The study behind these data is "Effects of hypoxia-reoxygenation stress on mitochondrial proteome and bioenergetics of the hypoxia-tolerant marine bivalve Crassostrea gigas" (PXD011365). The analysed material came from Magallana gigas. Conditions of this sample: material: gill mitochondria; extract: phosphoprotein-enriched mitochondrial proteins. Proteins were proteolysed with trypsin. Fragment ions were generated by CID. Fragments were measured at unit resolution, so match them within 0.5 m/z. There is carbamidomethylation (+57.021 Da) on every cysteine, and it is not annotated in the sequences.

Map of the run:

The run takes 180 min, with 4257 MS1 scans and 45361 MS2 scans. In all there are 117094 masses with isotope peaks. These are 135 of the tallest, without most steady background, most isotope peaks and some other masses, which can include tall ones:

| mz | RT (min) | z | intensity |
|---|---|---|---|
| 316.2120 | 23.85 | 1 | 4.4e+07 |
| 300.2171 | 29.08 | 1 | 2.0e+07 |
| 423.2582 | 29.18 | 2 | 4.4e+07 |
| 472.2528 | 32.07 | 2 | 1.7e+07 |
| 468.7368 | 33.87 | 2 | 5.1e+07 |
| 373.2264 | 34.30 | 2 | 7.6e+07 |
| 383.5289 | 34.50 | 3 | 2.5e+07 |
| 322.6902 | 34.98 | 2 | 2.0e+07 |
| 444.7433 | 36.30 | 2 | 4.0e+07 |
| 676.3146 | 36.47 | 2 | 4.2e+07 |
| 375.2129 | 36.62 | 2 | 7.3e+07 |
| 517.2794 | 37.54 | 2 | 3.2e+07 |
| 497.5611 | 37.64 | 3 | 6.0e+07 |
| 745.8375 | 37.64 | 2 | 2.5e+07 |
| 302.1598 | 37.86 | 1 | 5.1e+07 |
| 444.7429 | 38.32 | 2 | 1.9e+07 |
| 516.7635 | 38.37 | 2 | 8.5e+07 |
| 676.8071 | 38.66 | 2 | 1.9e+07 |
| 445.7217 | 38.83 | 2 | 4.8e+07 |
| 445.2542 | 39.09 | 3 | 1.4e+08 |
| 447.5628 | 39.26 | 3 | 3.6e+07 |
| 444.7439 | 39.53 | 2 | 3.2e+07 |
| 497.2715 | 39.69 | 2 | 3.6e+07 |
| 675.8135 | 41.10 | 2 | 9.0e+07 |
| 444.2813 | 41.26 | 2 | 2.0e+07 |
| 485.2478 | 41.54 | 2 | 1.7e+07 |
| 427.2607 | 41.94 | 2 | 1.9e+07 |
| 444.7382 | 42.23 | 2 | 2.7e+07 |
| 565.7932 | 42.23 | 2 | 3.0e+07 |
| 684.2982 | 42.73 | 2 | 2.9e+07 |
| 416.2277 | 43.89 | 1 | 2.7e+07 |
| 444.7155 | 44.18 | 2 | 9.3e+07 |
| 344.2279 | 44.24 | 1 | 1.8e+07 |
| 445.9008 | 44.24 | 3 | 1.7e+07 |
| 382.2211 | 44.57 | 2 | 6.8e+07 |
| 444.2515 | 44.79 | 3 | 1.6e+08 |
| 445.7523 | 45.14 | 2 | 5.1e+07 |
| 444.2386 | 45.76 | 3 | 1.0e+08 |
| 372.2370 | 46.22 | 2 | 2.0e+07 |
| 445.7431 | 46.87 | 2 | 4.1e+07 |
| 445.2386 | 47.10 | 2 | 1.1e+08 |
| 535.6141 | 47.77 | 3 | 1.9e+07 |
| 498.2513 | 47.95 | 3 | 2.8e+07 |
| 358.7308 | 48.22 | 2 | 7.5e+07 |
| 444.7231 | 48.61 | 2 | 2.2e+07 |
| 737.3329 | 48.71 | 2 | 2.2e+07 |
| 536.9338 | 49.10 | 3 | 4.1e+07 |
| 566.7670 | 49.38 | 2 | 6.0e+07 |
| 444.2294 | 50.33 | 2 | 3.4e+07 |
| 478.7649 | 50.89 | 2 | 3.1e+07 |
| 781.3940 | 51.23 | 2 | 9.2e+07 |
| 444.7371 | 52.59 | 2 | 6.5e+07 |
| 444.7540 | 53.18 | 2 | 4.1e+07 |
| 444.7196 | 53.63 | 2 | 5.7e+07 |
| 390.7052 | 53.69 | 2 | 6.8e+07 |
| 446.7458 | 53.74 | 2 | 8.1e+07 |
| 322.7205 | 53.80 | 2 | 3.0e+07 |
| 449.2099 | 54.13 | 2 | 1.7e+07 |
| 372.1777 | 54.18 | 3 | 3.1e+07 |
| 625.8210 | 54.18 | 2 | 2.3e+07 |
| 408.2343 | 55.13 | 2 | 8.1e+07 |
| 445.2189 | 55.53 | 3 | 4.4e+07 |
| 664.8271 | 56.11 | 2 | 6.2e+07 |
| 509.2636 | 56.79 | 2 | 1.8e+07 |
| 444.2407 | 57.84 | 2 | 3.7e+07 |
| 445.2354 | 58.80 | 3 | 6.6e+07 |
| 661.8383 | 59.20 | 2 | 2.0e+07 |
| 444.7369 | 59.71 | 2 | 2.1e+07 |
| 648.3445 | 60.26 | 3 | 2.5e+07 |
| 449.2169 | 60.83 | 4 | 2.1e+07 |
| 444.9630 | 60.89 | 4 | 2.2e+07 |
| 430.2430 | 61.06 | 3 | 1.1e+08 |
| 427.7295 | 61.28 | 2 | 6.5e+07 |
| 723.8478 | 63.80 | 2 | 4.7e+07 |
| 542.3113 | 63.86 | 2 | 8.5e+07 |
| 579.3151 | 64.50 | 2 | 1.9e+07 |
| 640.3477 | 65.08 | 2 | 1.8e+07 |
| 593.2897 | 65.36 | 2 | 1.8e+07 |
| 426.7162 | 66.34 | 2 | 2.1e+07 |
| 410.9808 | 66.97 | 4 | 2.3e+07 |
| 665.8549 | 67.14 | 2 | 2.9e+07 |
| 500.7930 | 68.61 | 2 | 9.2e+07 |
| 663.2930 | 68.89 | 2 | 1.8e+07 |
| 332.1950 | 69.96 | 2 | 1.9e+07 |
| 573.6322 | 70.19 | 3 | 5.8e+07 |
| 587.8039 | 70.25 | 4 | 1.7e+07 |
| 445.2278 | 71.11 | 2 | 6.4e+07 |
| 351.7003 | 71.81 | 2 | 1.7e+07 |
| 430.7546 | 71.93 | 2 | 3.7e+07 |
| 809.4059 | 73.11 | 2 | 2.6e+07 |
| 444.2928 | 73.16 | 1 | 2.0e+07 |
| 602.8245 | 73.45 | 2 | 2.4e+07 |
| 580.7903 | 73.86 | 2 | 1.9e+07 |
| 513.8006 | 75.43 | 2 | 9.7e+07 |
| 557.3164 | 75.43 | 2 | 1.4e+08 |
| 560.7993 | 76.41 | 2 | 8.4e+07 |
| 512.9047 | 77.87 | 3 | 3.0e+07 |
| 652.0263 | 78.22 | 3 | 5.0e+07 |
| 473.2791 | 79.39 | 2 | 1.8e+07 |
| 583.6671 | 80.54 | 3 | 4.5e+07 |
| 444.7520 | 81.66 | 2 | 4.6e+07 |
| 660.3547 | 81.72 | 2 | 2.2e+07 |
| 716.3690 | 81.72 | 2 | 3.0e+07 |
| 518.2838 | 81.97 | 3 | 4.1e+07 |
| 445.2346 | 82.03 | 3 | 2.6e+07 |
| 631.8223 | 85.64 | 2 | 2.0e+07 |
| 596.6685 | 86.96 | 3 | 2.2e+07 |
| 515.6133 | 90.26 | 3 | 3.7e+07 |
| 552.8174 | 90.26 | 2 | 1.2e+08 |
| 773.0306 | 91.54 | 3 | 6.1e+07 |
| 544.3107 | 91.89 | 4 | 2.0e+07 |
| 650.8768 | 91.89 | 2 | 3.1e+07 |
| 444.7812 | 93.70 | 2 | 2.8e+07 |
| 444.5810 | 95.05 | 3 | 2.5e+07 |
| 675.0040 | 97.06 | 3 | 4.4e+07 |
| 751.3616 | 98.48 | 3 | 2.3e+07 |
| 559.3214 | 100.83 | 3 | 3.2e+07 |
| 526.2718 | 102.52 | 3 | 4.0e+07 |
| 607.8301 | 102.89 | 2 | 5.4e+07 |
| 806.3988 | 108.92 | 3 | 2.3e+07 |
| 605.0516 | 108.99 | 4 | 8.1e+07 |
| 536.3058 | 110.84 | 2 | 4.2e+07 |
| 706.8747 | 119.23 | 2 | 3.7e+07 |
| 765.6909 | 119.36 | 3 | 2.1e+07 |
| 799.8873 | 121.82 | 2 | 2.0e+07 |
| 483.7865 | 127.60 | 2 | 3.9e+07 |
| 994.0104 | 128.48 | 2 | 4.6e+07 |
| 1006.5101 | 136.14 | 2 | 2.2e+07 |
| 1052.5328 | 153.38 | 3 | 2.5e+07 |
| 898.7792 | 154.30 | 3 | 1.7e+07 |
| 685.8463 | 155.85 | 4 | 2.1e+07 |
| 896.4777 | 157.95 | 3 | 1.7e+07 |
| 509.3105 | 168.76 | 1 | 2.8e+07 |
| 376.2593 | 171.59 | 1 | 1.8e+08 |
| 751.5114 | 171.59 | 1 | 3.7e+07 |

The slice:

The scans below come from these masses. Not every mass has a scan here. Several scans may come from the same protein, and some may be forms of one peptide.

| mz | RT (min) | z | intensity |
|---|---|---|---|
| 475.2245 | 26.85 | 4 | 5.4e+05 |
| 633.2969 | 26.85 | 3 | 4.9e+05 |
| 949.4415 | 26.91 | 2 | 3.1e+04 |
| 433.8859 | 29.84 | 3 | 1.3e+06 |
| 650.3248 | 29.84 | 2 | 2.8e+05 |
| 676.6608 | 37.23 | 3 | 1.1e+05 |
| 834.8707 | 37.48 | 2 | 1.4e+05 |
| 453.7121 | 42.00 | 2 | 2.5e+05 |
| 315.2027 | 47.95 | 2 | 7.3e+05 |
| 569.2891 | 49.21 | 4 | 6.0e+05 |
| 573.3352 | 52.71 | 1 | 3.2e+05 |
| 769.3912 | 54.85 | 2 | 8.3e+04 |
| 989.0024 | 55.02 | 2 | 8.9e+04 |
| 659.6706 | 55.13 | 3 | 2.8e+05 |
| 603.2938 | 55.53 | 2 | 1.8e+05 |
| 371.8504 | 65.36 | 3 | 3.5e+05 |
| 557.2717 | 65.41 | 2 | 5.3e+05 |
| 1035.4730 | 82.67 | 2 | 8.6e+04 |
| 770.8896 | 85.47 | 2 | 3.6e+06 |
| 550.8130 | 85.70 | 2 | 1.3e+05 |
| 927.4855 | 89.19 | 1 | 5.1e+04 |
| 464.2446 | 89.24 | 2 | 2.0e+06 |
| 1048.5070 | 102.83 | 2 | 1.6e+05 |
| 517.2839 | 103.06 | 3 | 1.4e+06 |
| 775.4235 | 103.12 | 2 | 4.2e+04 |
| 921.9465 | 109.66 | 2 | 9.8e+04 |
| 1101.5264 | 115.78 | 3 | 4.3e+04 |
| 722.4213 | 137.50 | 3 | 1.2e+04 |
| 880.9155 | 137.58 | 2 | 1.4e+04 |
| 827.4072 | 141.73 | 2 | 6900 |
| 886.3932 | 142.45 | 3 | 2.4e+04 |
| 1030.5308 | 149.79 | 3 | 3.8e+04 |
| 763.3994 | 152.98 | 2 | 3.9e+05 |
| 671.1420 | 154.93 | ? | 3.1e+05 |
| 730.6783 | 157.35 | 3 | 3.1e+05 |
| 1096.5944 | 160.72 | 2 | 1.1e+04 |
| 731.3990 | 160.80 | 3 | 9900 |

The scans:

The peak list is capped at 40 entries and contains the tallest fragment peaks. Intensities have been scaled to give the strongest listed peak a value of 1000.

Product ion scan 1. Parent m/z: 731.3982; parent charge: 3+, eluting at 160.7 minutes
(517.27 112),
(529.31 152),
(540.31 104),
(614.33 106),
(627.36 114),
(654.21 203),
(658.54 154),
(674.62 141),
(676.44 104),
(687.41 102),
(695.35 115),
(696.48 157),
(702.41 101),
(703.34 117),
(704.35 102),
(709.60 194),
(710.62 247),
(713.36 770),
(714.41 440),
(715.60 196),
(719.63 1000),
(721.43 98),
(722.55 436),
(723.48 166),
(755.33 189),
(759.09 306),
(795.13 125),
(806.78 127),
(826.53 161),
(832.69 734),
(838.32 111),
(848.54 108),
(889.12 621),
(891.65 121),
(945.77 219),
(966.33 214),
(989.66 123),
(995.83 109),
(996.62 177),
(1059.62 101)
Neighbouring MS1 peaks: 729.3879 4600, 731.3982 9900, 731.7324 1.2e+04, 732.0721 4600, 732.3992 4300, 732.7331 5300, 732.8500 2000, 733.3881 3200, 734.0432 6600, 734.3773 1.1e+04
Candidate sequences:
* NSTIIFPLPIDLLQSFMSR [99%]
Protein: Band 7 domain-containing protein (A0A8W8KSQ9, Magallana gigas)
Fragment ions: b5 = 529.31, y4 = 540.31, y5 = 627.36, y11^2 or b12-18^2 = 654.21, b6 = 676.44, y12^2 or b13-18^2 = 710.62, b13^2 = 719.63, y6 = 755.33, y13^2 = 759.09, y14^2 = 832.69, y15^2 = 889.12, y16^2 = 945.77, b17^2 = 966.33

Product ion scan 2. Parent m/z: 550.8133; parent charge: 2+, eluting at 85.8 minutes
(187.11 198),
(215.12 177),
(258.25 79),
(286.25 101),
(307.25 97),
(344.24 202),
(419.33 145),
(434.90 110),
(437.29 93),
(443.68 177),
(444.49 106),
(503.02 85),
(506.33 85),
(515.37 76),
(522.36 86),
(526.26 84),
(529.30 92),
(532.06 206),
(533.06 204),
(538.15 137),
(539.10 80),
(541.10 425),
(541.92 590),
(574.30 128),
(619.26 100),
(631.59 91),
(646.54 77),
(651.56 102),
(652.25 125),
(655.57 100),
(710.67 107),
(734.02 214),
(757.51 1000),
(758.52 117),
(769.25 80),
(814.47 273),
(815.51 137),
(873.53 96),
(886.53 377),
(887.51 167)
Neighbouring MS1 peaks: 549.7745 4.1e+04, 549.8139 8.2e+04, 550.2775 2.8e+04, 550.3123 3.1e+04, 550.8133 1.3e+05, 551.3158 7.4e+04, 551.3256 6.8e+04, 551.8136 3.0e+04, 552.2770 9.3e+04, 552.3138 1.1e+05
Candidate sequences:
* DVEPLTLSVK [40%]
* something else [60%]
Protein: 1-phosphatidylinositol 4,5-bisphosphate phosphodiesterase gamma (CGI_10008557, K1PD91, Magallana gigas), if the peptide is right
Fragment ions: a2 = 187.11, b2 = 215.12, b3 = 344.24, y5-18 = 529.30, prec-18^2 = 541.92, y7 = 757.51, y7+i = 758.52, y8 = 886.53, y8+i = 887.51

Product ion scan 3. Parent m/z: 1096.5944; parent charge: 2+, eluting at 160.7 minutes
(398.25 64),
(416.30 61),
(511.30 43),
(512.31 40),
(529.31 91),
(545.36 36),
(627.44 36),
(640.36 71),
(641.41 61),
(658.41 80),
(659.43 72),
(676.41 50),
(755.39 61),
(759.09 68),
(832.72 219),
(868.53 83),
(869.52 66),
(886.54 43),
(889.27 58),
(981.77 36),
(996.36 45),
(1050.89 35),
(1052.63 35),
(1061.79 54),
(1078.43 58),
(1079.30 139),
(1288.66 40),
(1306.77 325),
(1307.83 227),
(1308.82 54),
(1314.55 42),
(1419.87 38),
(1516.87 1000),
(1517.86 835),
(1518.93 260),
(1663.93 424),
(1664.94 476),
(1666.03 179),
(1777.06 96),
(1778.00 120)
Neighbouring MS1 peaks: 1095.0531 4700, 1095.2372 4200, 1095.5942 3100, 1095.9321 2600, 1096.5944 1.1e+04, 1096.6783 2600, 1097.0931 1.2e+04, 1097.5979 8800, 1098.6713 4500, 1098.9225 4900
Same neutral mass as scan 1, in a different charge state and at about the same time. Shared peaks include that scan's b5, b6, y5, y13^2, y14^2 and y15^2.
Candidate sequences:
* NSTIIFPLPIDLLQSFMSR [99%]
Protein: Band 7 domain-containing protein (A0A8W8KSQ9, Magallana gigas)
Fragment ions: b4-18 = 398.25, b4 = 416.30, b5-18 = 511.30, b5 = 529.31, y5 = 627.44, b6-18 = 658.41, b6 = 676.41, y13^2 = 759.09, y14^2 = 832.72, y7 or b8-18 = 868.53, b8 = 886.54, y15^2 = 889.27, y8 = 981.77, y17^2 = 996.36, y11-18 = 1288.66, y11 = 1306.77, y13 = 1516.87, y13+i = 1517.86, y14 = 1663.93, y14+i = 1664.94, y15 = 1777.06, y15+i = 1778.00

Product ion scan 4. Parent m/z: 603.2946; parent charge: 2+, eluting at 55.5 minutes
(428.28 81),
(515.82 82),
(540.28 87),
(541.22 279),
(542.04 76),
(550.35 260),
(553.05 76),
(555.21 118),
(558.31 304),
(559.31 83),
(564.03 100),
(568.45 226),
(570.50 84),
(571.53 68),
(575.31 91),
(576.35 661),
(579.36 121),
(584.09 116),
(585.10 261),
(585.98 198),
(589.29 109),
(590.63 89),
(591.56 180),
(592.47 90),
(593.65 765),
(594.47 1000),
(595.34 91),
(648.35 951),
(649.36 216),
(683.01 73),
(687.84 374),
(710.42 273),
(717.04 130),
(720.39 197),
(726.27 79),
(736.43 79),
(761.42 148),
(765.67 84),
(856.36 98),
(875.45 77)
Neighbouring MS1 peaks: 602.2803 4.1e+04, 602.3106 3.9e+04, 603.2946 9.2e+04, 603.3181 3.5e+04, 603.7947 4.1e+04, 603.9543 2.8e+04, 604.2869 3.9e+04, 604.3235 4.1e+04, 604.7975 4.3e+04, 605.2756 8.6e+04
Candidate sequences:
* AGDSNLPEFQK [90%]
Protein: phosphatidylinositol-3,4,5-trisphosphate 5-phosphatase (A0A8W8ILR7, Magallana gigas)
Fragment ions: b6-18 = 540.28, b6-17 = 541.22, b6-17+i = 542.04, b6 = 558.31, b6+i = 559.31, prec-18^2 = 594.47, y5 = 648.35, y5+i = 649.36, y6 = 761.42, y7 = 875.45

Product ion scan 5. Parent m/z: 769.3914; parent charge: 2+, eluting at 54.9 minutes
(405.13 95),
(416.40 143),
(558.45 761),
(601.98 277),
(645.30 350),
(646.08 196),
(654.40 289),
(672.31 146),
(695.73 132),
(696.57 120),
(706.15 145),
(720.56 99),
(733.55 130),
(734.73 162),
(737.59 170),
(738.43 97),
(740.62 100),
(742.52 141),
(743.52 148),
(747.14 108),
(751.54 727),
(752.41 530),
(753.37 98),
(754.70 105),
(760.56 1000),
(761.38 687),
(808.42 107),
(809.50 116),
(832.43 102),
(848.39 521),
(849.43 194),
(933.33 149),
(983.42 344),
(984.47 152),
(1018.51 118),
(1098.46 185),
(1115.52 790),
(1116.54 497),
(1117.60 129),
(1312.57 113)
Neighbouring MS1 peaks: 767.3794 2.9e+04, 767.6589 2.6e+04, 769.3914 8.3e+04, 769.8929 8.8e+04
Candidate sequences:
* FTSSPGLSTEDLKR [90%]
Protein: Peripheral plasma membrane protein CASK (A0A8W8IMP1, Magallana gigas)
Fragment ions: b4-18 = 405.13, y3 = 416.40, y10^2 = 558.45, y11^2 = 601.98, y12^2 = 645.30, b7-18 = 672.31, y13^2 = 695.73, prec-18^2 = 760.56, y7 = 848.39, y7+i = 849.43, y9 = 1018.51, y10-17 = 1098.46, y10 = 1115.52, y10+i = 1116.54

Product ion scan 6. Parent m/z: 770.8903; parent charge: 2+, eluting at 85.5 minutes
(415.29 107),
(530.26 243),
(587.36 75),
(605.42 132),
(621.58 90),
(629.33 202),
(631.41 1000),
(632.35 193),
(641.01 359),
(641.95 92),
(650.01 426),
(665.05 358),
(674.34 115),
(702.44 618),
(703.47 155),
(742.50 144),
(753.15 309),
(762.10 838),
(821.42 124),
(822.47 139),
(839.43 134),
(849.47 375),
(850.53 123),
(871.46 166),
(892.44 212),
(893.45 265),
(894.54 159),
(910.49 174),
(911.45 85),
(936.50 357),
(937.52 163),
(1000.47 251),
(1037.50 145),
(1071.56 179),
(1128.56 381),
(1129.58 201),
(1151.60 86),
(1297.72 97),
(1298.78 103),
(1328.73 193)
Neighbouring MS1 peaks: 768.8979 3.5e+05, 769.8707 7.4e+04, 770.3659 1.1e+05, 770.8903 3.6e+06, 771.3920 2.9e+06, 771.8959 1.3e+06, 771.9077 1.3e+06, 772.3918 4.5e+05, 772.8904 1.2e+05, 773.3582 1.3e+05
Candidate sequences:
* LEFNTSFAPQTGTK [90%]
Protein: Voltage-dependent anion-selective channel protein 2 (CGI_10008722, K1QXY2, Magallana gigas)
Fragment ions: b5-18 = 587.36, b5 = 605.42, y6 = 631.41, y6+i = 632.35, y12-18^2 = 641.01, y12^2 = 650.01, b6-18 = 674.34, y7 = 702.44, y7+i = 703.47, prec-18^2 = 762.10, b7-18 = 821.42, b7-17 = 822.47, b7 = 839.43, y8 = 849.47, y8+i = 850.53, b8-18 = 892.44, b8-17 = 893.45, b8-17+i = 894.54, b8 = 910.49, b8+i = 911.45, y9 = 936.50, y9+i = 937.52, y10 = 1037.50, y11 = 1151.60, y12 = 1298.78

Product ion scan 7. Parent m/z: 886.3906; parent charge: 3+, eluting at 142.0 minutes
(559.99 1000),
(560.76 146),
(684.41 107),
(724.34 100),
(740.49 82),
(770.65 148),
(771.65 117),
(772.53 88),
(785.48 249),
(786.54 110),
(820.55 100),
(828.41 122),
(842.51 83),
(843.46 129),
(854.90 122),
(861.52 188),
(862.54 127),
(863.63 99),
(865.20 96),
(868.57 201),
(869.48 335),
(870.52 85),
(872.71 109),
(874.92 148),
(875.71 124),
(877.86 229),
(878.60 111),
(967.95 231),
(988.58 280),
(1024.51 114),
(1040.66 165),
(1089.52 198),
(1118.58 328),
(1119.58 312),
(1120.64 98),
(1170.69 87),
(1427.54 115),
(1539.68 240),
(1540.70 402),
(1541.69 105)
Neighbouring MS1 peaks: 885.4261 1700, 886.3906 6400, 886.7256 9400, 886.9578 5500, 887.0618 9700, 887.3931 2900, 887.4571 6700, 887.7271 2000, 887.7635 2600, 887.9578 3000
Candidate sequences:
* ALFDYNPEDDDMIPCPQAGVSFR [60%]
* something else [40%]
Protein: Peripheral plasma membrane protein CASK (A0A8W8IMP1, Magallana gigas), if the peptide is right
Fragment ions: y10^2 = 559.99, b6 = 724.34, b13^2 = 770.65, y8-18 = 843.46, y8 = 861.52, y8+i = 862.54, y18^2 = 1024.51, y10 = 1118.58, b13 = 1539.68

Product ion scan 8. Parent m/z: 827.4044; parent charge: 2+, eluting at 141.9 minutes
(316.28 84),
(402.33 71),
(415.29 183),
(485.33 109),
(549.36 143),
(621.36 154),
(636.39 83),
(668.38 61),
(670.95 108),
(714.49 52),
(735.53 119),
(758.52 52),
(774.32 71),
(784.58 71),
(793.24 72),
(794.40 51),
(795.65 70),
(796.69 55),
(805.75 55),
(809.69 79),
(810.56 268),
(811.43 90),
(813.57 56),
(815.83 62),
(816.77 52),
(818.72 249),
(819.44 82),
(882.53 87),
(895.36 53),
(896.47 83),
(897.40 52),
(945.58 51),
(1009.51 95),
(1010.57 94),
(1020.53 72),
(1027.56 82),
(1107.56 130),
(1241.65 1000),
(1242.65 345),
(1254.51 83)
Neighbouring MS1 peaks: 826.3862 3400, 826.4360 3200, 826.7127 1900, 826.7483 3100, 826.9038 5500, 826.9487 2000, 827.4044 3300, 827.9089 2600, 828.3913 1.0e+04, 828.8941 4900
Candidate sequences: no reliable match

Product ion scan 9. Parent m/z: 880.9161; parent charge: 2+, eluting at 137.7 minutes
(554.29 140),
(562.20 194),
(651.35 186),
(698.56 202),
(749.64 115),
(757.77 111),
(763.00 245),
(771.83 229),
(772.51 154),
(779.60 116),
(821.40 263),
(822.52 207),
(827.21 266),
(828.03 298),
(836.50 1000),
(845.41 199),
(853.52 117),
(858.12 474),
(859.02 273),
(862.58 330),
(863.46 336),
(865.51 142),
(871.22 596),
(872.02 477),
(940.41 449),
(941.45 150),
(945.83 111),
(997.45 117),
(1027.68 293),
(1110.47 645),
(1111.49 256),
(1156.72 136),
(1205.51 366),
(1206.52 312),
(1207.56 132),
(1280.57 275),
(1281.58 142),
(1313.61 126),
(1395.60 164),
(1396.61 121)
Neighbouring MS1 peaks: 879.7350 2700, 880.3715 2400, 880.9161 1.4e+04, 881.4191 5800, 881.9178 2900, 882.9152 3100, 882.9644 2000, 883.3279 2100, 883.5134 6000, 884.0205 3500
Candidate sequences:
* N[+0.9840]FNAGGHQLGLGLDFEA [75%]
* NFN[+0.9840]AGGHQLGLGLDFEA [20%]
Same sequence; the site is what is uncertain.
Protein: Voltage-dependent anion-selective channel protein 2 (CGI_10008722, K1QXY2, Magallana gigas)
Fragment ions, assuming the first: b6 = 562.20, y6 = 651.35, b15^2 = 771.83, y8 = 821.40, b16^2 = 836.50, b9 = 940.41, b9+i = 941.45, b10 = 997.45, b11 = 1110.47, b11+i = 1111.49, b13 = 1280.57, b13+i = 1281.58, y13 = 1313.61, b14 = 1395.60, b14+i = 1396.61

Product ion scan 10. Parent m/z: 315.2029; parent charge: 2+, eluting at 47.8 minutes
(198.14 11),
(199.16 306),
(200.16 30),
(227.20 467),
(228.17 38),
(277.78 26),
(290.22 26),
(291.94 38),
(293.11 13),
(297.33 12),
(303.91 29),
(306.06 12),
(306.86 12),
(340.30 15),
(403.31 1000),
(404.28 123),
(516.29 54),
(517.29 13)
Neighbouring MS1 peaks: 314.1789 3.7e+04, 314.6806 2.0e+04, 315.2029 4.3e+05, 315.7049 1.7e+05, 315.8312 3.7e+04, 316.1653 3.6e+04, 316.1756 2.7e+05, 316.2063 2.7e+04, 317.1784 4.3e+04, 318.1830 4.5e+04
Candidate sequences:
* LIAGGAK [50%]
* something else [50%]
Protein: Band 7 domain-containing protein (A0A8W8KSQ9, Magallana gigas), if the peptide is right
Fragment ions: a2 = 199.16, b2 = 227.20, y5 = 403.31, y5+i = 404.28, y6 = 516.29, y6+i = 517.29

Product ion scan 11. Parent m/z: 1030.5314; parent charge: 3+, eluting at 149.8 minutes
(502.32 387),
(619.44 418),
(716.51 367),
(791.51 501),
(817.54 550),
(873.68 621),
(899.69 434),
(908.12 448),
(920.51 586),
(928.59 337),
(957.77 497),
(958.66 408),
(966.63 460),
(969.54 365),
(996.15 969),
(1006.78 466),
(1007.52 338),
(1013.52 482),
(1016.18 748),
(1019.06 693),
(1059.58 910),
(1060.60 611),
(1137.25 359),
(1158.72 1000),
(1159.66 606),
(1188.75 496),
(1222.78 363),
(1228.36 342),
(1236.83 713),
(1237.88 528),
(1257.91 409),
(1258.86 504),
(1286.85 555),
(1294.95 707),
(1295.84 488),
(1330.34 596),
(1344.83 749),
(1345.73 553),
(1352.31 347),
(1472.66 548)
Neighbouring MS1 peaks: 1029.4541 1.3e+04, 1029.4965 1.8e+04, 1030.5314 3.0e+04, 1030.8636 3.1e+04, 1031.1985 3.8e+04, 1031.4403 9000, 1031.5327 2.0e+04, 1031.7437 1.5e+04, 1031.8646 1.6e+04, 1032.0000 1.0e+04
Candidate sequences:
* [-17.0265]-QGTLHVGDEIKEINEVSVVNQTVDNLQK [90%]
Protein: Peripheral plasma membrane protein CASK (A0A8W8IMP1, Magallana gigas)
Fragment ions: y4 = 502.32, b6 = 619.44, y6 = 716.51, b8 = 791.51, y7 = 817.54, b16^2 = 873.68, b9 = 920.51, b18^2 = 966.63, b19^2 = 1016.18, y9 = 1059.58, y9+i = 1060.60, b21^2 = 1137.25, y10 = 1158.72, y10+i = 1159.66, y11 = 1257.91, b24^2 = 1294.95, y12 = 1344.83, y12+i = 1345.73, b27^2 = 1472.66

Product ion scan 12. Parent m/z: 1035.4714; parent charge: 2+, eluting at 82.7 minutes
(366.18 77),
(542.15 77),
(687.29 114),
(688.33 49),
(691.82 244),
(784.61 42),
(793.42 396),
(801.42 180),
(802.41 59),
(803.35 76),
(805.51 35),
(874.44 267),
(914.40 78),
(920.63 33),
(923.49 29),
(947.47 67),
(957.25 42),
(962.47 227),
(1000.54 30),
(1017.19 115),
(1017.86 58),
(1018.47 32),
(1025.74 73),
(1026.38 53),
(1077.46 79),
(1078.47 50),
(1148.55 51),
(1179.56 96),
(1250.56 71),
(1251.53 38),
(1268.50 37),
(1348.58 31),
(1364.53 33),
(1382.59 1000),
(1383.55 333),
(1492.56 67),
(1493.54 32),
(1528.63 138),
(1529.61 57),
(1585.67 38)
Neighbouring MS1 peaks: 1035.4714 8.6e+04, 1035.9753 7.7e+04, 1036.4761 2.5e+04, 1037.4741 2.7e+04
Candidate sequences:
* QIDESSCTAYINPNELSK with an M+1 precursor [70%]
* QIDESSCTAYINPN[+0.9840]ELSK [15%]
The extra dalton could be deamidation or an isotope peak.
Protein: 1-phosphatidylinositol 4,5-bisphosphate phosphodiesterase gamma (CGI_10008557, K1PD91, Magallana gigas)
Fragment ions, assuming the first: y6 = 687.29, y6+i = 688.33, y7 = 801.42, y7+i = 802.41, b7-17 = 803.35, y8 = 914.40, y9 = 1077.46, y9+i = 1078.47, y10 = 1148.55, b11-18 = 1250.56, b11 = 1268.50, b12-18 = 1364.53, b12 = 1382.59, b12+i = 1383.55

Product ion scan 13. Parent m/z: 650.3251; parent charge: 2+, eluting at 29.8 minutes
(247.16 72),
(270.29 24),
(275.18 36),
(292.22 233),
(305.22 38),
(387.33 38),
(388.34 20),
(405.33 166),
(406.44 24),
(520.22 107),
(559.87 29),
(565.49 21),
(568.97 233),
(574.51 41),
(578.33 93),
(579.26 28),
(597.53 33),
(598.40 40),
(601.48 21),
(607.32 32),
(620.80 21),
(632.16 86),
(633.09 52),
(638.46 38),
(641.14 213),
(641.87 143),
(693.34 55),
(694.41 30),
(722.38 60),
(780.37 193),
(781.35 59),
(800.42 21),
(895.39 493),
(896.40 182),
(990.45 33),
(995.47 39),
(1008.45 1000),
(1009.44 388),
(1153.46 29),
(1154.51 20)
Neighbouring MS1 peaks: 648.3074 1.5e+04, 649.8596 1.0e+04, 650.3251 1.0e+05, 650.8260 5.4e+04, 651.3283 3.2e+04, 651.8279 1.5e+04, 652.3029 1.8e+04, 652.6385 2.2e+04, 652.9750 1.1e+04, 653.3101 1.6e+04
Candidate sequences:
* YKIDSDSSVSAK [99%]
Protein: Voltage-dependent anion-selective channel protein 2 (CGI_10008722, K1QXY2, Magallana gigas)
Fragment ions: b2-17 = 275.18, b2 = 292.22, y3 = 305.22, b3 = 405.33, b3+i = 406.44, b4 = 520.22, y11^2 = 568.97, y6 = 578.33, b5 = 607.32, prec-18^2 = 641.14, y7 = 693.34, b6 = 722.38, y8 = 780.37, y9 = 895.39, y10-18 = 990.45, b9 = 995.47, y10 = 1008.45, y10+i = 1009.44, b11 = 1153.46, b11+i = 1154.51

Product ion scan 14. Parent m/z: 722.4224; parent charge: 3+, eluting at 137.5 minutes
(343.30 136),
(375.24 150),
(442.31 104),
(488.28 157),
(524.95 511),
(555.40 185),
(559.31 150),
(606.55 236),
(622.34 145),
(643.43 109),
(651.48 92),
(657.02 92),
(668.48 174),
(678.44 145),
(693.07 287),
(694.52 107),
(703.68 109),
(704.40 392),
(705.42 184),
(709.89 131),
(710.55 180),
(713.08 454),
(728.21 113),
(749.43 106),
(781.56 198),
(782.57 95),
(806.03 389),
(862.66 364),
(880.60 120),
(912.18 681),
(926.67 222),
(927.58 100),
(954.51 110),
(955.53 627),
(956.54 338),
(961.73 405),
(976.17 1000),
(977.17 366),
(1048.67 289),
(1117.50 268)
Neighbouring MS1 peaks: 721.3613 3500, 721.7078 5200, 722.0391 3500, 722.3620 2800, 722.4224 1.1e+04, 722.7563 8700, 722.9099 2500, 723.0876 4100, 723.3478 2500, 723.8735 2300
Candidate sequences:
* VIKEEEPEYPAVLLLVVPK [99%]
Protein: Torsin-1A-interacting protein 1/2 AAA+ activator domain-containing protein (CGI_10018932, K1Q486, Magallana gigas)
Fragment ions: y3 = 343.30, y4 = 442.31, y10^2 = 524.95, y5 = 555.40, b9^2 = 559.31, y11^2 = 606.55, b11^2 = 643.43, y6-17 = 651.48, y6 = 668.48, b12^2 = 693.07, b13^2 = 749.43, y7 = 781.56, y7+i = 782.57, b14^2 = 806.03, b15^2 or y8-18 = 862.66, y8 = 880.60, b16^2 = 912.18, b8 = 954.51, b17^2 = 961.73, y10 = 1048.67, b9 = 1117.50

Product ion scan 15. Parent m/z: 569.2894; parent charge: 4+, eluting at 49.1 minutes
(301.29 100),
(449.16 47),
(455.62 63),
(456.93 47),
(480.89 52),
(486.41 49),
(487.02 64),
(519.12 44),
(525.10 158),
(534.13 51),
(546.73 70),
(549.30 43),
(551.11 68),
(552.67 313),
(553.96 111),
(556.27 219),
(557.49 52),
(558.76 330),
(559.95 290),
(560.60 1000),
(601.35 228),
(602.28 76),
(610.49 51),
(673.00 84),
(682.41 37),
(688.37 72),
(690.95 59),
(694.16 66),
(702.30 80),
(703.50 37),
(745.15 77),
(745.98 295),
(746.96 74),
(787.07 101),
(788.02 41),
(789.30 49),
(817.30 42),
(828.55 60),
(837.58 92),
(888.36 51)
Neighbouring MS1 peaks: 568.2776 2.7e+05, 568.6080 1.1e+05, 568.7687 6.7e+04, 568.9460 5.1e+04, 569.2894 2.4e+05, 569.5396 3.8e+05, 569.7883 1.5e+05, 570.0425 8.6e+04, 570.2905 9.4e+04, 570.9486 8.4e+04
Candidate sequences:
* GHTDHSLEKPLELDTPTQQK [90%]
Protein: Uncharacterized protein (A0A8W8JFQ5, Magallana gigas)
Fragment ions: y5^2 = 301.29, b14^3 = 525.10, b15^3 = 558.76, y5 = 601.35, y5+i = 602.28, b12^2 = 673.00, y6 = 702.30, y6+i = 703.50, b14^2 = 787.07, y7 = 817.30, b15^2 = 837.58

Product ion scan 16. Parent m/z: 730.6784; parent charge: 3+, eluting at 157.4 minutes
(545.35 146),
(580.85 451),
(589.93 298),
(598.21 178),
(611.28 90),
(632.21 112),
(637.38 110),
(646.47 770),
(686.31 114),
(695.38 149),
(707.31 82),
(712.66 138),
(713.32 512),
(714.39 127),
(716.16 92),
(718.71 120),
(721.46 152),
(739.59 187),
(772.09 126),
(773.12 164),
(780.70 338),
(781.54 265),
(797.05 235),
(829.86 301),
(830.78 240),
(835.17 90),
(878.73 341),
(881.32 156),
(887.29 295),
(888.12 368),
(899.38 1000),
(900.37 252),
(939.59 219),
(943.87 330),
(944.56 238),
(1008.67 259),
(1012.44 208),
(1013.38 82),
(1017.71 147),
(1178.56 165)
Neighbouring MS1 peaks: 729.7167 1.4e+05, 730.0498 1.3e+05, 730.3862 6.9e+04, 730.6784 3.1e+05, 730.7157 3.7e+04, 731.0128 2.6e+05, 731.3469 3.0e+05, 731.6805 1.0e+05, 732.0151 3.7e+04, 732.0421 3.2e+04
Candidate sequences:
* DFKIPEEFTAIWDYMER [99%]
Protein: Chloride intracellular channel exc-4 (CGI_10017823, K1R973, Magallana gigas)
Fragment ions: b9-18^2 = 545.35, b10-18^2 = 580.85, b10^2 = 589.93, y4 = 598.21, b11-18^2 or y15-18^3 = 637.38, b11^2 = 646.47, y5 = 713.32, y5+i = 714.39, b12^2 = 739.59, b13^2 = 797.05, b14^2 = 878.73, y6-18 = 881.32, y6 = 899.38, b15^2 = 943.87, b16^2 = 1008.67, y7 = 1012.44, y7+i = 1013.38, b10 = 1178.56

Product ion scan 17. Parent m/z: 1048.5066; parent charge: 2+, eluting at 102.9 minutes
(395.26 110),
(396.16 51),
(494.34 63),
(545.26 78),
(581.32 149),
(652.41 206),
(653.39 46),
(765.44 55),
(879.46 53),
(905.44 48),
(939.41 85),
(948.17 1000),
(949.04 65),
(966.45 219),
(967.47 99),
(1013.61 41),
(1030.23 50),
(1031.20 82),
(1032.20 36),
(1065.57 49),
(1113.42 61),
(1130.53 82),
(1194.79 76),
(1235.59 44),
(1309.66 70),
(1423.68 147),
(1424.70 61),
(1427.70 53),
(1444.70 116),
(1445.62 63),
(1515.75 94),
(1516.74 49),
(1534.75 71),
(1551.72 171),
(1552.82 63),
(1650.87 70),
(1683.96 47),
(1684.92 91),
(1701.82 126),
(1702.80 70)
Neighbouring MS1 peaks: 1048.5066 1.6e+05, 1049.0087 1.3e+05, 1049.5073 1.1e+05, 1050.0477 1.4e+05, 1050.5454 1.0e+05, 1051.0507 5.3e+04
Candidate sequences:
* SNPFVQNDEVSNIASVGYR [99%]
Protein: Eukaryotic translation initiation factor 3 subunit D (CGI_10024813, K1RNZ6, Magallana gigas)
Fragment ions: y3 = 395.26, y4 = 494.34, b5 = 545.26, y5 = 581.32, y6 = 652.41, y6+i = 653.39, y7 = 765.44, y8 = 879.46, y17^2 = 948.17, y9 = 966.45, y9+i = 967.47, y10 = 1065.57, b10-17 = 1113.42, b10 = 1130.53, y12 = 1309.66, y13 = 1423.68, y13+i = 1424.70, b13-17 = 1427.70, b13 = 1444.70, b13+i = 1445.62, b14 = 1515.75, b14+i = 1516.74, y14-17 = 1534.75, y14 = 1551.72, y14+i = 1552.82, y15 = 1650.87, b16-18 = 1683.96, b16-17 = 1684.92, b16 = 1701.82, b16+i = 1702.80

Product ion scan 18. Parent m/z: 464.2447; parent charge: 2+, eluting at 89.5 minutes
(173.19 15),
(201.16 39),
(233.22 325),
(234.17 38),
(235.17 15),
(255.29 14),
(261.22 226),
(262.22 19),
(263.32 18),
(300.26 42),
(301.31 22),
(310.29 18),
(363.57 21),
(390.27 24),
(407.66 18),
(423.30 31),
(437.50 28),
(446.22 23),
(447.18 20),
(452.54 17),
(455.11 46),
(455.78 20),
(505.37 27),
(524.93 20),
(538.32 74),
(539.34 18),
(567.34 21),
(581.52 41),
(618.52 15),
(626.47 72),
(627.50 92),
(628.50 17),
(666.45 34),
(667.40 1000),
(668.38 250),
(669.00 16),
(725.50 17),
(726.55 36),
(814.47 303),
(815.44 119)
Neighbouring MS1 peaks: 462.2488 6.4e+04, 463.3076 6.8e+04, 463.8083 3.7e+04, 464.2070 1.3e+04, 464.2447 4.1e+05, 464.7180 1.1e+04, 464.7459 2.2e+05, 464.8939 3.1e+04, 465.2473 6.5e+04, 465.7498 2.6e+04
Candidate sequences:
* IFEDLYK [99%]
Protein: Chloride intracellular channel exc-4 (CGI_10017823, K1R973, Magallana gigas)
Fragment ions: a2 = 233.22, b2 = 261.22, b3 = 390.27, y3 = 423.30, b4 = 505.37, y4 = 538.32, y4+i = 539.34, y5 = 667.40, y5+i = 668.38, y6 = 814.47, y6+i = 815.44

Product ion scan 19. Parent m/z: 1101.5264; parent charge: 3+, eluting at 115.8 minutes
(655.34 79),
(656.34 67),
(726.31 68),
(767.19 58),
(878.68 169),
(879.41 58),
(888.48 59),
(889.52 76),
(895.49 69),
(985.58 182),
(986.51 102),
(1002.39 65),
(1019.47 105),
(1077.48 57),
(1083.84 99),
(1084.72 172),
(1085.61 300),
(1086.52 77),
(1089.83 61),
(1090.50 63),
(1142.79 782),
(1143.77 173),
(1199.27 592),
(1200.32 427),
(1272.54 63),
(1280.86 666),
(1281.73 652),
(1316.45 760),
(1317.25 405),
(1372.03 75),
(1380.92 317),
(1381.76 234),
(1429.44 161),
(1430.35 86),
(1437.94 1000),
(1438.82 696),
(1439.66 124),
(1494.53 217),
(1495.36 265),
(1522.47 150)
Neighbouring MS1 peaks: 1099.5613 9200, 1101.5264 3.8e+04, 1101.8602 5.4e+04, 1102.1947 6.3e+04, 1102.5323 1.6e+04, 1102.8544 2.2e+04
Candidate sequences:
* GSGNINEAYIDAQTLSSSGSVENIKYDLDNK [90%]
Protein: Torsin-1A-interacting protein 1/2 AAA+ activator domain-containing protein (CGI_10018932, K1Q486, Magallana gigas)
Fragment ions: b7-17 = 655.34, b8-17 = 726.31, y6 = 767.19, y16^2 = 878.68, b9-18 = 888.48, y7 = 895.49, y18^2 = 985.58, b10-17 = 1002.39, b10 = 1019.47, y21^2 = 1142.79, y22^2 = 1199.27, y23^2 = 1280.86, y24^2 = 1316.45, y25^2 = 1380.92, y26^2 or y12 = 1437.94, y27^2 or y13 = 1494.53

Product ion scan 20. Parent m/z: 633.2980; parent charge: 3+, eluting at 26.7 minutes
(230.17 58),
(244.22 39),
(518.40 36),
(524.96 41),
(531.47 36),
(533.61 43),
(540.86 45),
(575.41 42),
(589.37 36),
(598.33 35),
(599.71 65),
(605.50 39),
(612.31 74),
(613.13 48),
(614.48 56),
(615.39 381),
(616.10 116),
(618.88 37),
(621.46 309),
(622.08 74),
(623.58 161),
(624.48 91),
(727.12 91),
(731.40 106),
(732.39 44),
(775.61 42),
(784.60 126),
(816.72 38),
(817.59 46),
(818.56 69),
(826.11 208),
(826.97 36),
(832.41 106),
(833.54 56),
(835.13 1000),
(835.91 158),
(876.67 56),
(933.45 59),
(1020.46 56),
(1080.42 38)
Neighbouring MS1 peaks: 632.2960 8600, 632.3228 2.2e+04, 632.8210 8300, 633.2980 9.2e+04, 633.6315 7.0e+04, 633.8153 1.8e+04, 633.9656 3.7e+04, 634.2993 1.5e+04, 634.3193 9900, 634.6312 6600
Candidate sequences:
* TKTDSGVEFTTTGSHSDK [99%]
Protein: Voltage-dependent anion-selective channel protein 2 (CGI_10008722, K1QXY2, Magallana gigas)
Fragment ions: b2 = 230.17, y10^2 = 540.86, b11-18^2 = 575.41, y11^2 = 605.50, y6-18 = 612.31, y14^2 = 727.12, y7 = 731.40, y7+i = 732.39, y15^2 = 784.60, b8 = 818.56, y16-18^2 = 826.11, y8 = 832.41, y8+i = 833.54, y16^2 = 835.13, y9 = 933.45, y10 = 1080.42

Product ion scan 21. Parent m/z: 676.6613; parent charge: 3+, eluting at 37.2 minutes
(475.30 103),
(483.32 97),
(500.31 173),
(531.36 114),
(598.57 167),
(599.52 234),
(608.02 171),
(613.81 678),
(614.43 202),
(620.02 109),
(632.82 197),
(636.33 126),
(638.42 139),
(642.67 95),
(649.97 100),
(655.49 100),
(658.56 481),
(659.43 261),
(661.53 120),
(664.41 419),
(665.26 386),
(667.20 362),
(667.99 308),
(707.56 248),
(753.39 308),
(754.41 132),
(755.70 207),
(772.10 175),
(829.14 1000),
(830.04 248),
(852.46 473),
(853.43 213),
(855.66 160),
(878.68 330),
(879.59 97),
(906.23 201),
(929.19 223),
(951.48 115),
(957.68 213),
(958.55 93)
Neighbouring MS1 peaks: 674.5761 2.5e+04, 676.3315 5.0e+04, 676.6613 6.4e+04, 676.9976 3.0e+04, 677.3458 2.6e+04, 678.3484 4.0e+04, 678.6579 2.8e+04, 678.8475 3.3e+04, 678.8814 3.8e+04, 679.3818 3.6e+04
Candidate sequences:
* LGTVNESQHEEDQQATLK with an M+1 precursor [40%]
* something else [60%]
Protein: Rho guanine nucleotide exchange factor 17 (CGI_10011679, K1RFH7, Magallana gigas), if the peptide is right
Fragment ions: y9^2 = 531.36, b6 = 614.43, y12^2 = 707.56, y13^2 = 772.10, y14^2 = 829.14, y15^2 = 878.68, y16^2 = 929.19, y17^2 = 957.68

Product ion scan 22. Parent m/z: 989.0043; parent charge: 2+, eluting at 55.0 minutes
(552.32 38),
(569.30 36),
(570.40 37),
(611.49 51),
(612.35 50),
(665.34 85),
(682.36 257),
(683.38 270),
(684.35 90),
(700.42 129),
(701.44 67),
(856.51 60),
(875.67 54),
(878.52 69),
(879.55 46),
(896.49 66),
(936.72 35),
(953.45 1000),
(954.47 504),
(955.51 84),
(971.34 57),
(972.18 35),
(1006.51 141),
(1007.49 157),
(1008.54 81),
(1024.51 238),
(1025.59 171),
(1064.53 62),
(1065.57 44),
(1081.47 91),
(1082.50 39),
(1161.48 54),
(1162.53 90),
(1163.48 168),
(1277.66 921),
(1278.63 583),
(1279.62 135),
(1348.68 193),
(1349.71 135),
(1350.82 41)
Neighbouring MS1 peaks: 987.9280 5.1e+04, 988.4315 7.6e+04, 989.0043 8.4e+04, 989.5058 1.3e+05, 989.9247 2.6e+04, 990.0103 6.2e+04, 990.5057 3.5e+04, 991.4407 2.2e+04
Candidate sequences:
* INTQTAAPVQPPPSDAVDR [90%]
Protein: Peripheral plasma membrane protein CASK (A0A8W8IMP1, Magallana gigas)
Fragment ions: b7-18 = 682.36, b7-17 = 683.38, b7-17+i = 684.35, b7 = 700.42, b7+i = 701.44, y8 = 856.51, y17^2 = 875.67, b9-18 = 878.52, b9 = 896.49, y9 = 953.45, y9+i = 954.47, b10-18 = 1006.51, b10-17 = 1007.49, b10-17+i = 1008.54, b10 = 1024.51, b10+i = 1025.59, y10-17 = 1064.53, y10-17+i = 1065.57, y10 = 1081.47, y10+i = 1082.50, y11-18 = 1162.53, y11-17 = 1163.48, y12 = 1277.66, y12+i = 1278.63, y13 = 1348.68, y13+i = 1349.71

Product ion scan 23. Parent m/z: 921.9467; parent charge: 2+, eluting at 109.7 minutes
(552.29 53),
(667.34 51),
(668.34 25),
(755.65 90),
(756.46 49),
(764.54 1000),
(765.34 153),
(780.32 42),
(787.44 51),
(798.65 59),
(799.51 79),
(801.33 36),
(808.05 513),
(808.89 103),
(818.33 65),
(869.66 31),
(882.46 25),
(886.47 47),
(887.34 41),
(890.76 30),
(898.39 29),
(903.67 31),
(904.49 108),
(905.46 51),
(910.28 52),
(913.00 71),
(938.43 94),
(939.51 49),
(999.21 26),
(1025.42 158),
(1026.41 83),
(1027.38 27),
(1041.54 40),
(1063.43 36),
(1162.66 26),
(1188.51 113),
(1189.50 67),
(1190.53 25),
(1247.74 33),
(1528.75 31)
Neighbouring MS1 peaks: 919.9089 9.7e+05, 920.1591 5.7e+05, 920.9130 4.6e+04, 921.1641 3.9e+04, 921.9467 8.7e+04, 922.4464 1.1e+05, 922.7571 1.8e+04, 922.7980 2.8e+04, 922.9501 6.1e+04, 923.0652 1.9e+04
Candidate sequences:
* DLSPNQYSGTLDTYIR [99%]
Protein: C2 domain-containing protein (A0A8W8J8C0, Magallana gigas)
Fragment ions: y4 = 552.29, y5 = 667.34, y5+i = 668.34, y13^2 = 764.54, y6 = 780.32, b7-17 = 801.33, y14^2 = 808.05, b7 = 818.33, prec-18^2 = 913.00, y8 = 938.43, y8+i = 939.51, y9 = 1025.42, y9+i = 1026.41, b10 = 1063.43, y10 = 1188.51, y10+i = 1189.50

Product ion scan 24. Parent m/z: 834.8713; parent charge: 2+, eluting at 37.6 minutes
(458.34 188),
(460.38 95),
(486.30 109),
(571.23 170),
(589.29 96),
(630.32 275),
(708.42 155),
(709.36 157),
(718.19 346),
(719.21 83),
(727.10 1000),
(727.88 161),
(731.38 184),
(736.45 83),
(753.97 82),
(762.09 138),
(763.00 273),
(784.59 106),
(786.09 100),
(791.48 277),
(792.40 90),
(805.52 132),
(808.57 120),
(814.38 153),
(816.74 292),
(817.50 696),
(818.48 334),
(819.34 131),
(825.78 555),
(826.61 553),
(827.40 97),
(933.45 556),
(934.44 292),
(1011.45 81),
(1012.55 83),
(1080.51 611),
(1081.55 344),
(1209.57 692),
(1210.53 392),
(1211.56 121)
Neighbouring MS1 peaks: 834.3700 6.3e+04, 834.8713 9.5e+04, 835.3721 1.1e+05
Against scan 20, the neutral mass is about 229.14 Da lighter. Shared peaks include scan 20's y7, y9, y10, y14^2 and y15^2. Shifted by that mass: that scan's b8 to 589.29 (b6 here).
Candidate sequences:
* TDSGVEFTTTGSHSDK [99%]
Protein: Voltage-dependent anion-selective channel protein 2 (CGI_10008722, K1QXY2, Magallana gigas)
Fragment ions: y9-18^2 = 458.34, b5 = 460.38, y4 = 486.30, b6-18 = 571.23, b6 = 589.29, y6 = 630.32, a7 = 708.42, y14^2 = 727.10, y7 = 731.38, b7 = 736.45, y15^2 = 784.59, y8-18 = 814.38, prec-18^2 = 825.78, y9 = 933.45, y9+i = 934.44, a10 = 1011.45, y10 = 1080.51, y10+i = 1081.55, y11 = 1209.57, y11+i = 1210.53

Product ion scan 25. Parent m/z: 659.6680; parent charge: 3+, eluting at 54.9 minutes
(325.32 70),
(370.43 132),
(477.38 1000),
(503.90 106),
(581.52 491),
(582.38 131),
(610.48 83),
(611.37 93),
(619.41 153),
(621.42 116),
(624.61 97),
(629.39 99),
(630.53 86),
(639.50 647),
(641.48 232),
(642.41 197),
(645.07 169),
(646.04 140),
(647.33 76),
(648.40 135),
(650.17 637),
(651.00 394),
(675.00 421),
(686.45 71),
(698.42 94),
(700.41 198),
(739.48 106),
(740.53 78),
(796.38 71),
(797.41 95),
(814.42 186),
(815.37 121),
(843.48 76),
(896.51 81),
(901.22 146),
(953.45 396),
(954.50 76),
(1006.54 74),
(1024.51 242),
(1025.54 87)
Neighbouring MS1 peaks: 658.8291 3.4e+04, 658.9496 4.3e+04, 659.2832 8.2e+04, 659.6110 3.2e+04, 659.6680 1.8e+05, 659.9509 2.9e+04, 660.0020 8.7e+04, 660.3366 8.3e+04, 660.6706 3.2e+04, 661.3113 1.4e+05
The same neutral mass as scan 22, at another charge and at about the same time. The peaks in common include scan 22's b7, b9, b10 and y9.
Candidate sequences:
* INTQTAAPVQPPPSDAVDR [90%]
Protein: Peripheral plasma membrane protein CASK (A0A8W8IMP1, Magallana gigas)
Fragment ions: y9^2 = 477.38, b10-18^2 = 503.90, b6-18 = 611.37, b6 = 629.39, y12^2 = 639.50, y13^2 = 675.00, b7 = 700.41, b8 = 797.41, b9 = 896.51, y9 = 953.45, y9+i = 954.50, b10-18 = 1006.54, b10 = 1024.51, b10+i = 1025.54

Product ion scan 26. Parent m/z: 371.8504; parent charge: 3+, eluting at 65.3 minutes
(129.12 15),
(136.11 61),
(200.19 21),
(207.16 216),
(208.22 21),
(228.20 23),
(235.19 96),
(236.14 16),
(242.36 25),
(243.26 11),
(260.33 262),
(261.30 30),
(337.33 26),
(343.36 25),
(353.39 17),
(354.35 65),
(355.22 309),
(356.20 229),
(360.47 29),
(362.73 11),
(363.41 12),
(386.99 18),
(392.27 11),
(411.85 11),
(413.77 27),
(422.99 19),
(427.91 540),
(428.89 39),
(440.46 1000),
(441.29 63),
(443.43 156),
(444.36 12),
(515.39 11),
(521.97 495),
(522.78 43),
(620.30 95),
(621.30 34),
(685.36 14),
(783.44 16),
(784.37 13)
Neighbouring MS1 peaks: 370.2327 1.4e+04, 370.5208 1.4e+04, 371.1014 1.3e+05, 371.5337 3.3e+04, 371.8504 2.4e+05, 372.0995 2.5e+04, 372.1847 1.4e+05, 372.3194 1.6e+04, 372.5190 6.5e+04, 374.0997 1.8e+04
Candidate sequences:
* AYGHYFDLK [99%]
Protein: Peripheral plasma membrane protein CASK (A0A8W8IMP1, Magallana gigas)
Fragment ions: Y immonium = 136.11, a2 = 207.16, b2 = 235.19, y2-18 = 242.36, y2 = 260.33, y5^2 = 343.36, b7^2 = 427.91, y7^2 = 440.46, y8^2 = 521.97

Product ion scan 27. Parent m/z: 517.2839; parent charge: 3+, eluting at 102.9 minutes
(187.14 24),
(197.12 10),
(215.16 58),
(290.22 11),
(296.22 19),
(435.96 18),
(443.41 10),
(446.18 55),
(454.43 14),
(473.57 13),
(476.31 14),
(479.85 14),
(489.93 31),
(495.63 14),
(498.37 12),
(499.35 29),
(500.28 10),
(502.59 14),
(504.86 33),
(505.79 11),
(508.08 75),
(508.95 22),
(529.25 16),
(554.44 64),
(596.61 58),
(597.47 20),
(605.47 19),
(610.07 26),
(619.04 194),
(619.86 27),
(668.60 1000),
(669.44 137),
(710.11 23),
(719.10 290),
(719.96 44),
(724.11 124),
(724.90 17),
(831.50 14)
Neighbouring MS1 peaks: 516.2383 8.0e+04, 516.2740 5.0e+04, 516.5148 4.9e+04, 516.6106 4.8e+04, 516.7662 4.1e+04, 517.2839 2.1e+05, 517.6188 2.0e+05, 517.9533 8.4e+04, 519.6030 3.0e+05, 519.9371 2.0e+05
Candidate sequences:
* ITVEEALQHPWVK [99%]
Protein: Peripheral plasma membrane protein CASK (A0A8W8IMP1, Magallana gigas)
Fragment ions: a2 = 187.14, b2 = 215.16, y8^2 = 489.93, y10^2 = 619.04, y11^2 = 668.60, y12-18^2 = 710.11, y12^2 = 719.10

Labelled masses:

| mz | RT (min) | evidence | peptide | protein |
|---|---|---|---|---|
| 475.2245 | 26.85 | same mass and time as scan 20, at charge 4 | TKTDSGVEFTTTGSHSDK | Voltage-dependent anion-selective channel protein 2 (K1QXY2) |
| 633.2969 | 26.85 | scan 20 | TKTDSGVEFTTTGSHSDK | Voltage-dependent anion-selective channel protein 2 (K1QXY2) |
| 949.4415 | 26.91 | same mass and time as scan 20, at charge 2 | TKTDSGVEFTTTGSHSDK | Voltage-dependent anion-selective channel protein 2 (K1QXY2) |
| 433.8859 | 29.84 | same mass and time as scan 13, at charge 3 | YKIDSDSSVSAK | Voltage-dependent anion-selective channel protein 2 (K1QXY2) |
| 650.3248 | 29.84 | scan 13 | YKIDSDSSVSAK | Voltage-dependent anion-selective channel protein 2 (K1QXY2) |
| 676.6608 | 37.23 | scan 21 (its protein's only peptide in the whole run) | LGTVNESQHEEDQQATLK with an M+1 precursor (only a guess) | Rho guanine nucleotide exchange factor 17 (K1RFH7), if the peptide is right (rests on one peptide) |
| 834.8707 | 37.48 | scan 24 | TDSGVEFTTTGSHSDK | Voltage-dependent anion-selective channel protein 2 (K1QXY2) |
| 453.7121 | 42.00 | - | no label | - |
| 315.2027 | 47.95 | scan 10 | LIAGGAK (only a guess) | Band 7 domain-containing protein (A0A8W8KSQ9), if the peptide is right |
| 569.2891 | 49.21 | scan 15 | GHTDHSLEKPLELDTPTQQK | Uncharacterized protein (A0A8W8JFQ5) |
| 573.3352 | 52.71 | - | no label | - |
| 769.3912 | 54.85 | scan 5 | FTSSPGLSTEDLKR | Peripheral plasma membrane protein CASK (A0A8W8IMP1) |
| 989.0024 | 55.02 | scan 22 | INTQTAAPVQPPPSDAVDR | Peripheral plasma membrane protein CASK (A0A8W8IMP1) |
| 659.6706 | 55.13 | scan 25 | INTQTAAPVQPPPSDAVDR | Peripheral plasma membrane protein CASK (A0A8W8IMP1) |
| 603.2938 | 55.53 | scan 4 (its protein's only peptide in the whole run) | AGDSNLPEFQK | phosphatidylinositol-3,4,5-trisphosphate 5-phosphatase (A0A8W8ILR7) (rests on one peptide) |
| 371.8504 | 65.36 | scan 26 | AYGHYFDLK | Peripheral plasma membrane protein CASK (A0A8W8IMP1) |
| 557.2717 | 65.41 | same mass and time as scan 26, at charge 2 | AYGHYFDLK | Peripheral plasma membrane protein CASK (A0A8W8IMP1) |
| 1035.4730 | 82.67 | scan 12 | QIDESSCTAYINPNELSK with an M+1 precursor (uncertain) | 1-phosphatidylinositol 4,5-bisphosphate phosphodiesterase gamma (K1PD91) |
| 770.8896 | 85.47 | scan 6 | LEFNTSFAPQTGTK | Voltage-dependent anion-selective channel protein 2 (K1QXY2) |
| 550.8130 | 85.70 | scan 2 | DVEPLTLSVK (only a guess) | 1-phosphatidylinositol 4,5-bisphosphate phosphodiesterase gamma (K1PD91), if the peptide is right |
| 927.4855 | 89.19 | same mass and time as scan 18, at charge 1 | IFEDLYK | Chloride intracellular channel exc-4 (K1R973) |
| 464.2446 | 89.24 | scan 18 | IFEDLYK | Chloride intracellular channel exc-4 (K1R973) |
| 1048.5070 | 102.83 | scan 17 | SNPFVQNDEVSNIASVGYR | Eukaryotic translation initiation factor 3 subunit D (K1RNZ6) |
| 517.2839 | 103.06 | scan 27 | ITVEEALQHPWVK | Peripheral plasma membrane protein CASK (A0A8W8IMP1) |
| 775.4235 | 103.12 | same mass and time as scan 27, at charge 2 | ITVEEALQHPWVK | Peripheral plasma membrane protein CASK (A0A8W8IMP1) |
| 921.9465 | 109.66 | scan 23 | DLSPNQYSGTLDTYIR | C2 domain-containing protein (A0A8W8J8C0) |
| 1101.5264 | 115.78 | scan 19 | GSGNINEAYIDAQTLSSSGSVENIKYDLDNK | Torsin-1A-interacting protein 1/2 AAA+ activator domain-containing protein (K1Q486) |
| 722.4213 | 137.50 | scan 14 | VIKEEEPEYPAVLLLVVPK | Torsin-1A-interacting protein 1/2 AAA+ activator domain-containing protein (K1Q486) |
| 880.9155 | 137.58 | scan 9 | N[+0.9840]FNAGGHQLGLGLDFEA (site uncertain) | Voltage-dependent anion-selective channel protein 2 (K1QXY2) |
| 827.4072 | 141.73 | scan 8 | no label | - |
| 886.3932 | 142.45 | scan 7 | ALFDYNPEDDDMIPCPQAGVSFR (uncertain) | Peripheral plasma membrane protein CASK (A0A8W8IMP1), if the peptide is right |
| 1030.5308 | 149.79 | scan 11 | [-17.0265]-QGTLHVGDEIKEINEVSVVNQTVDNLQK | Peripheral plasma membrane protein CASK (A0A8W8IMP1) |
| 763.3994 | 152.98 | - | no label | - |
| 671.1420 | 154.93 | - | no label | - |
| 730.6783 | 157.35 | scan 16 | DFKIPEEFTAIWDYMER | Chloride intracellular channel exc-4 (K1R973) |
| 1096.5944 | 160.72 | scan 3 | NSTIIFPLPIDLLQSFMSR | Band 7 domain-containing protein (A0A8W8KSQ9) |
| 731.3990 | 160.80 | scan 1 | NSTIIFPLPIDLLQSFMSR | Band 7 domain-containing protein (A0A8W8KSQ9) |

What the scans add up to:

- Scans 5, 11, 22, 25, 26 and 27: 5 peptides of Peripheral plasma membrane protein CASK (A0A8W8IMP1, Magallana gigas). These scans cover residues 48-61, 283-295, 399-417, 543-570 and 878-886 of its 925 residues. Scan 7 may belong here too.
- Scans 6, 9, 13, 20 and 24: 5 peptides of Voltage-dependent anion-selective channel protein 2 (CGI_10008722, K1QXY2, Magallana gigas). These scans cover residues 68-85, 131-144, 258-269 and 300-316 of its 316 residues.
- Scans 14 and 19: 2 peptides of Torsin-1A-interacting protein 1/2 AAA+ activator domain-containing protein (CGI_10018932, K1Q486, Magallana gigas). These scans cover residues 126-144 and 169-199 of its 310 residues.
- Scans 16 and 18: 2 peptides of Chloride intracellular channel exc-4 (CGI_10017823, K1R973, Magallana gigas). These scans cover residues 136-142 and 205-221 of its 292 residues.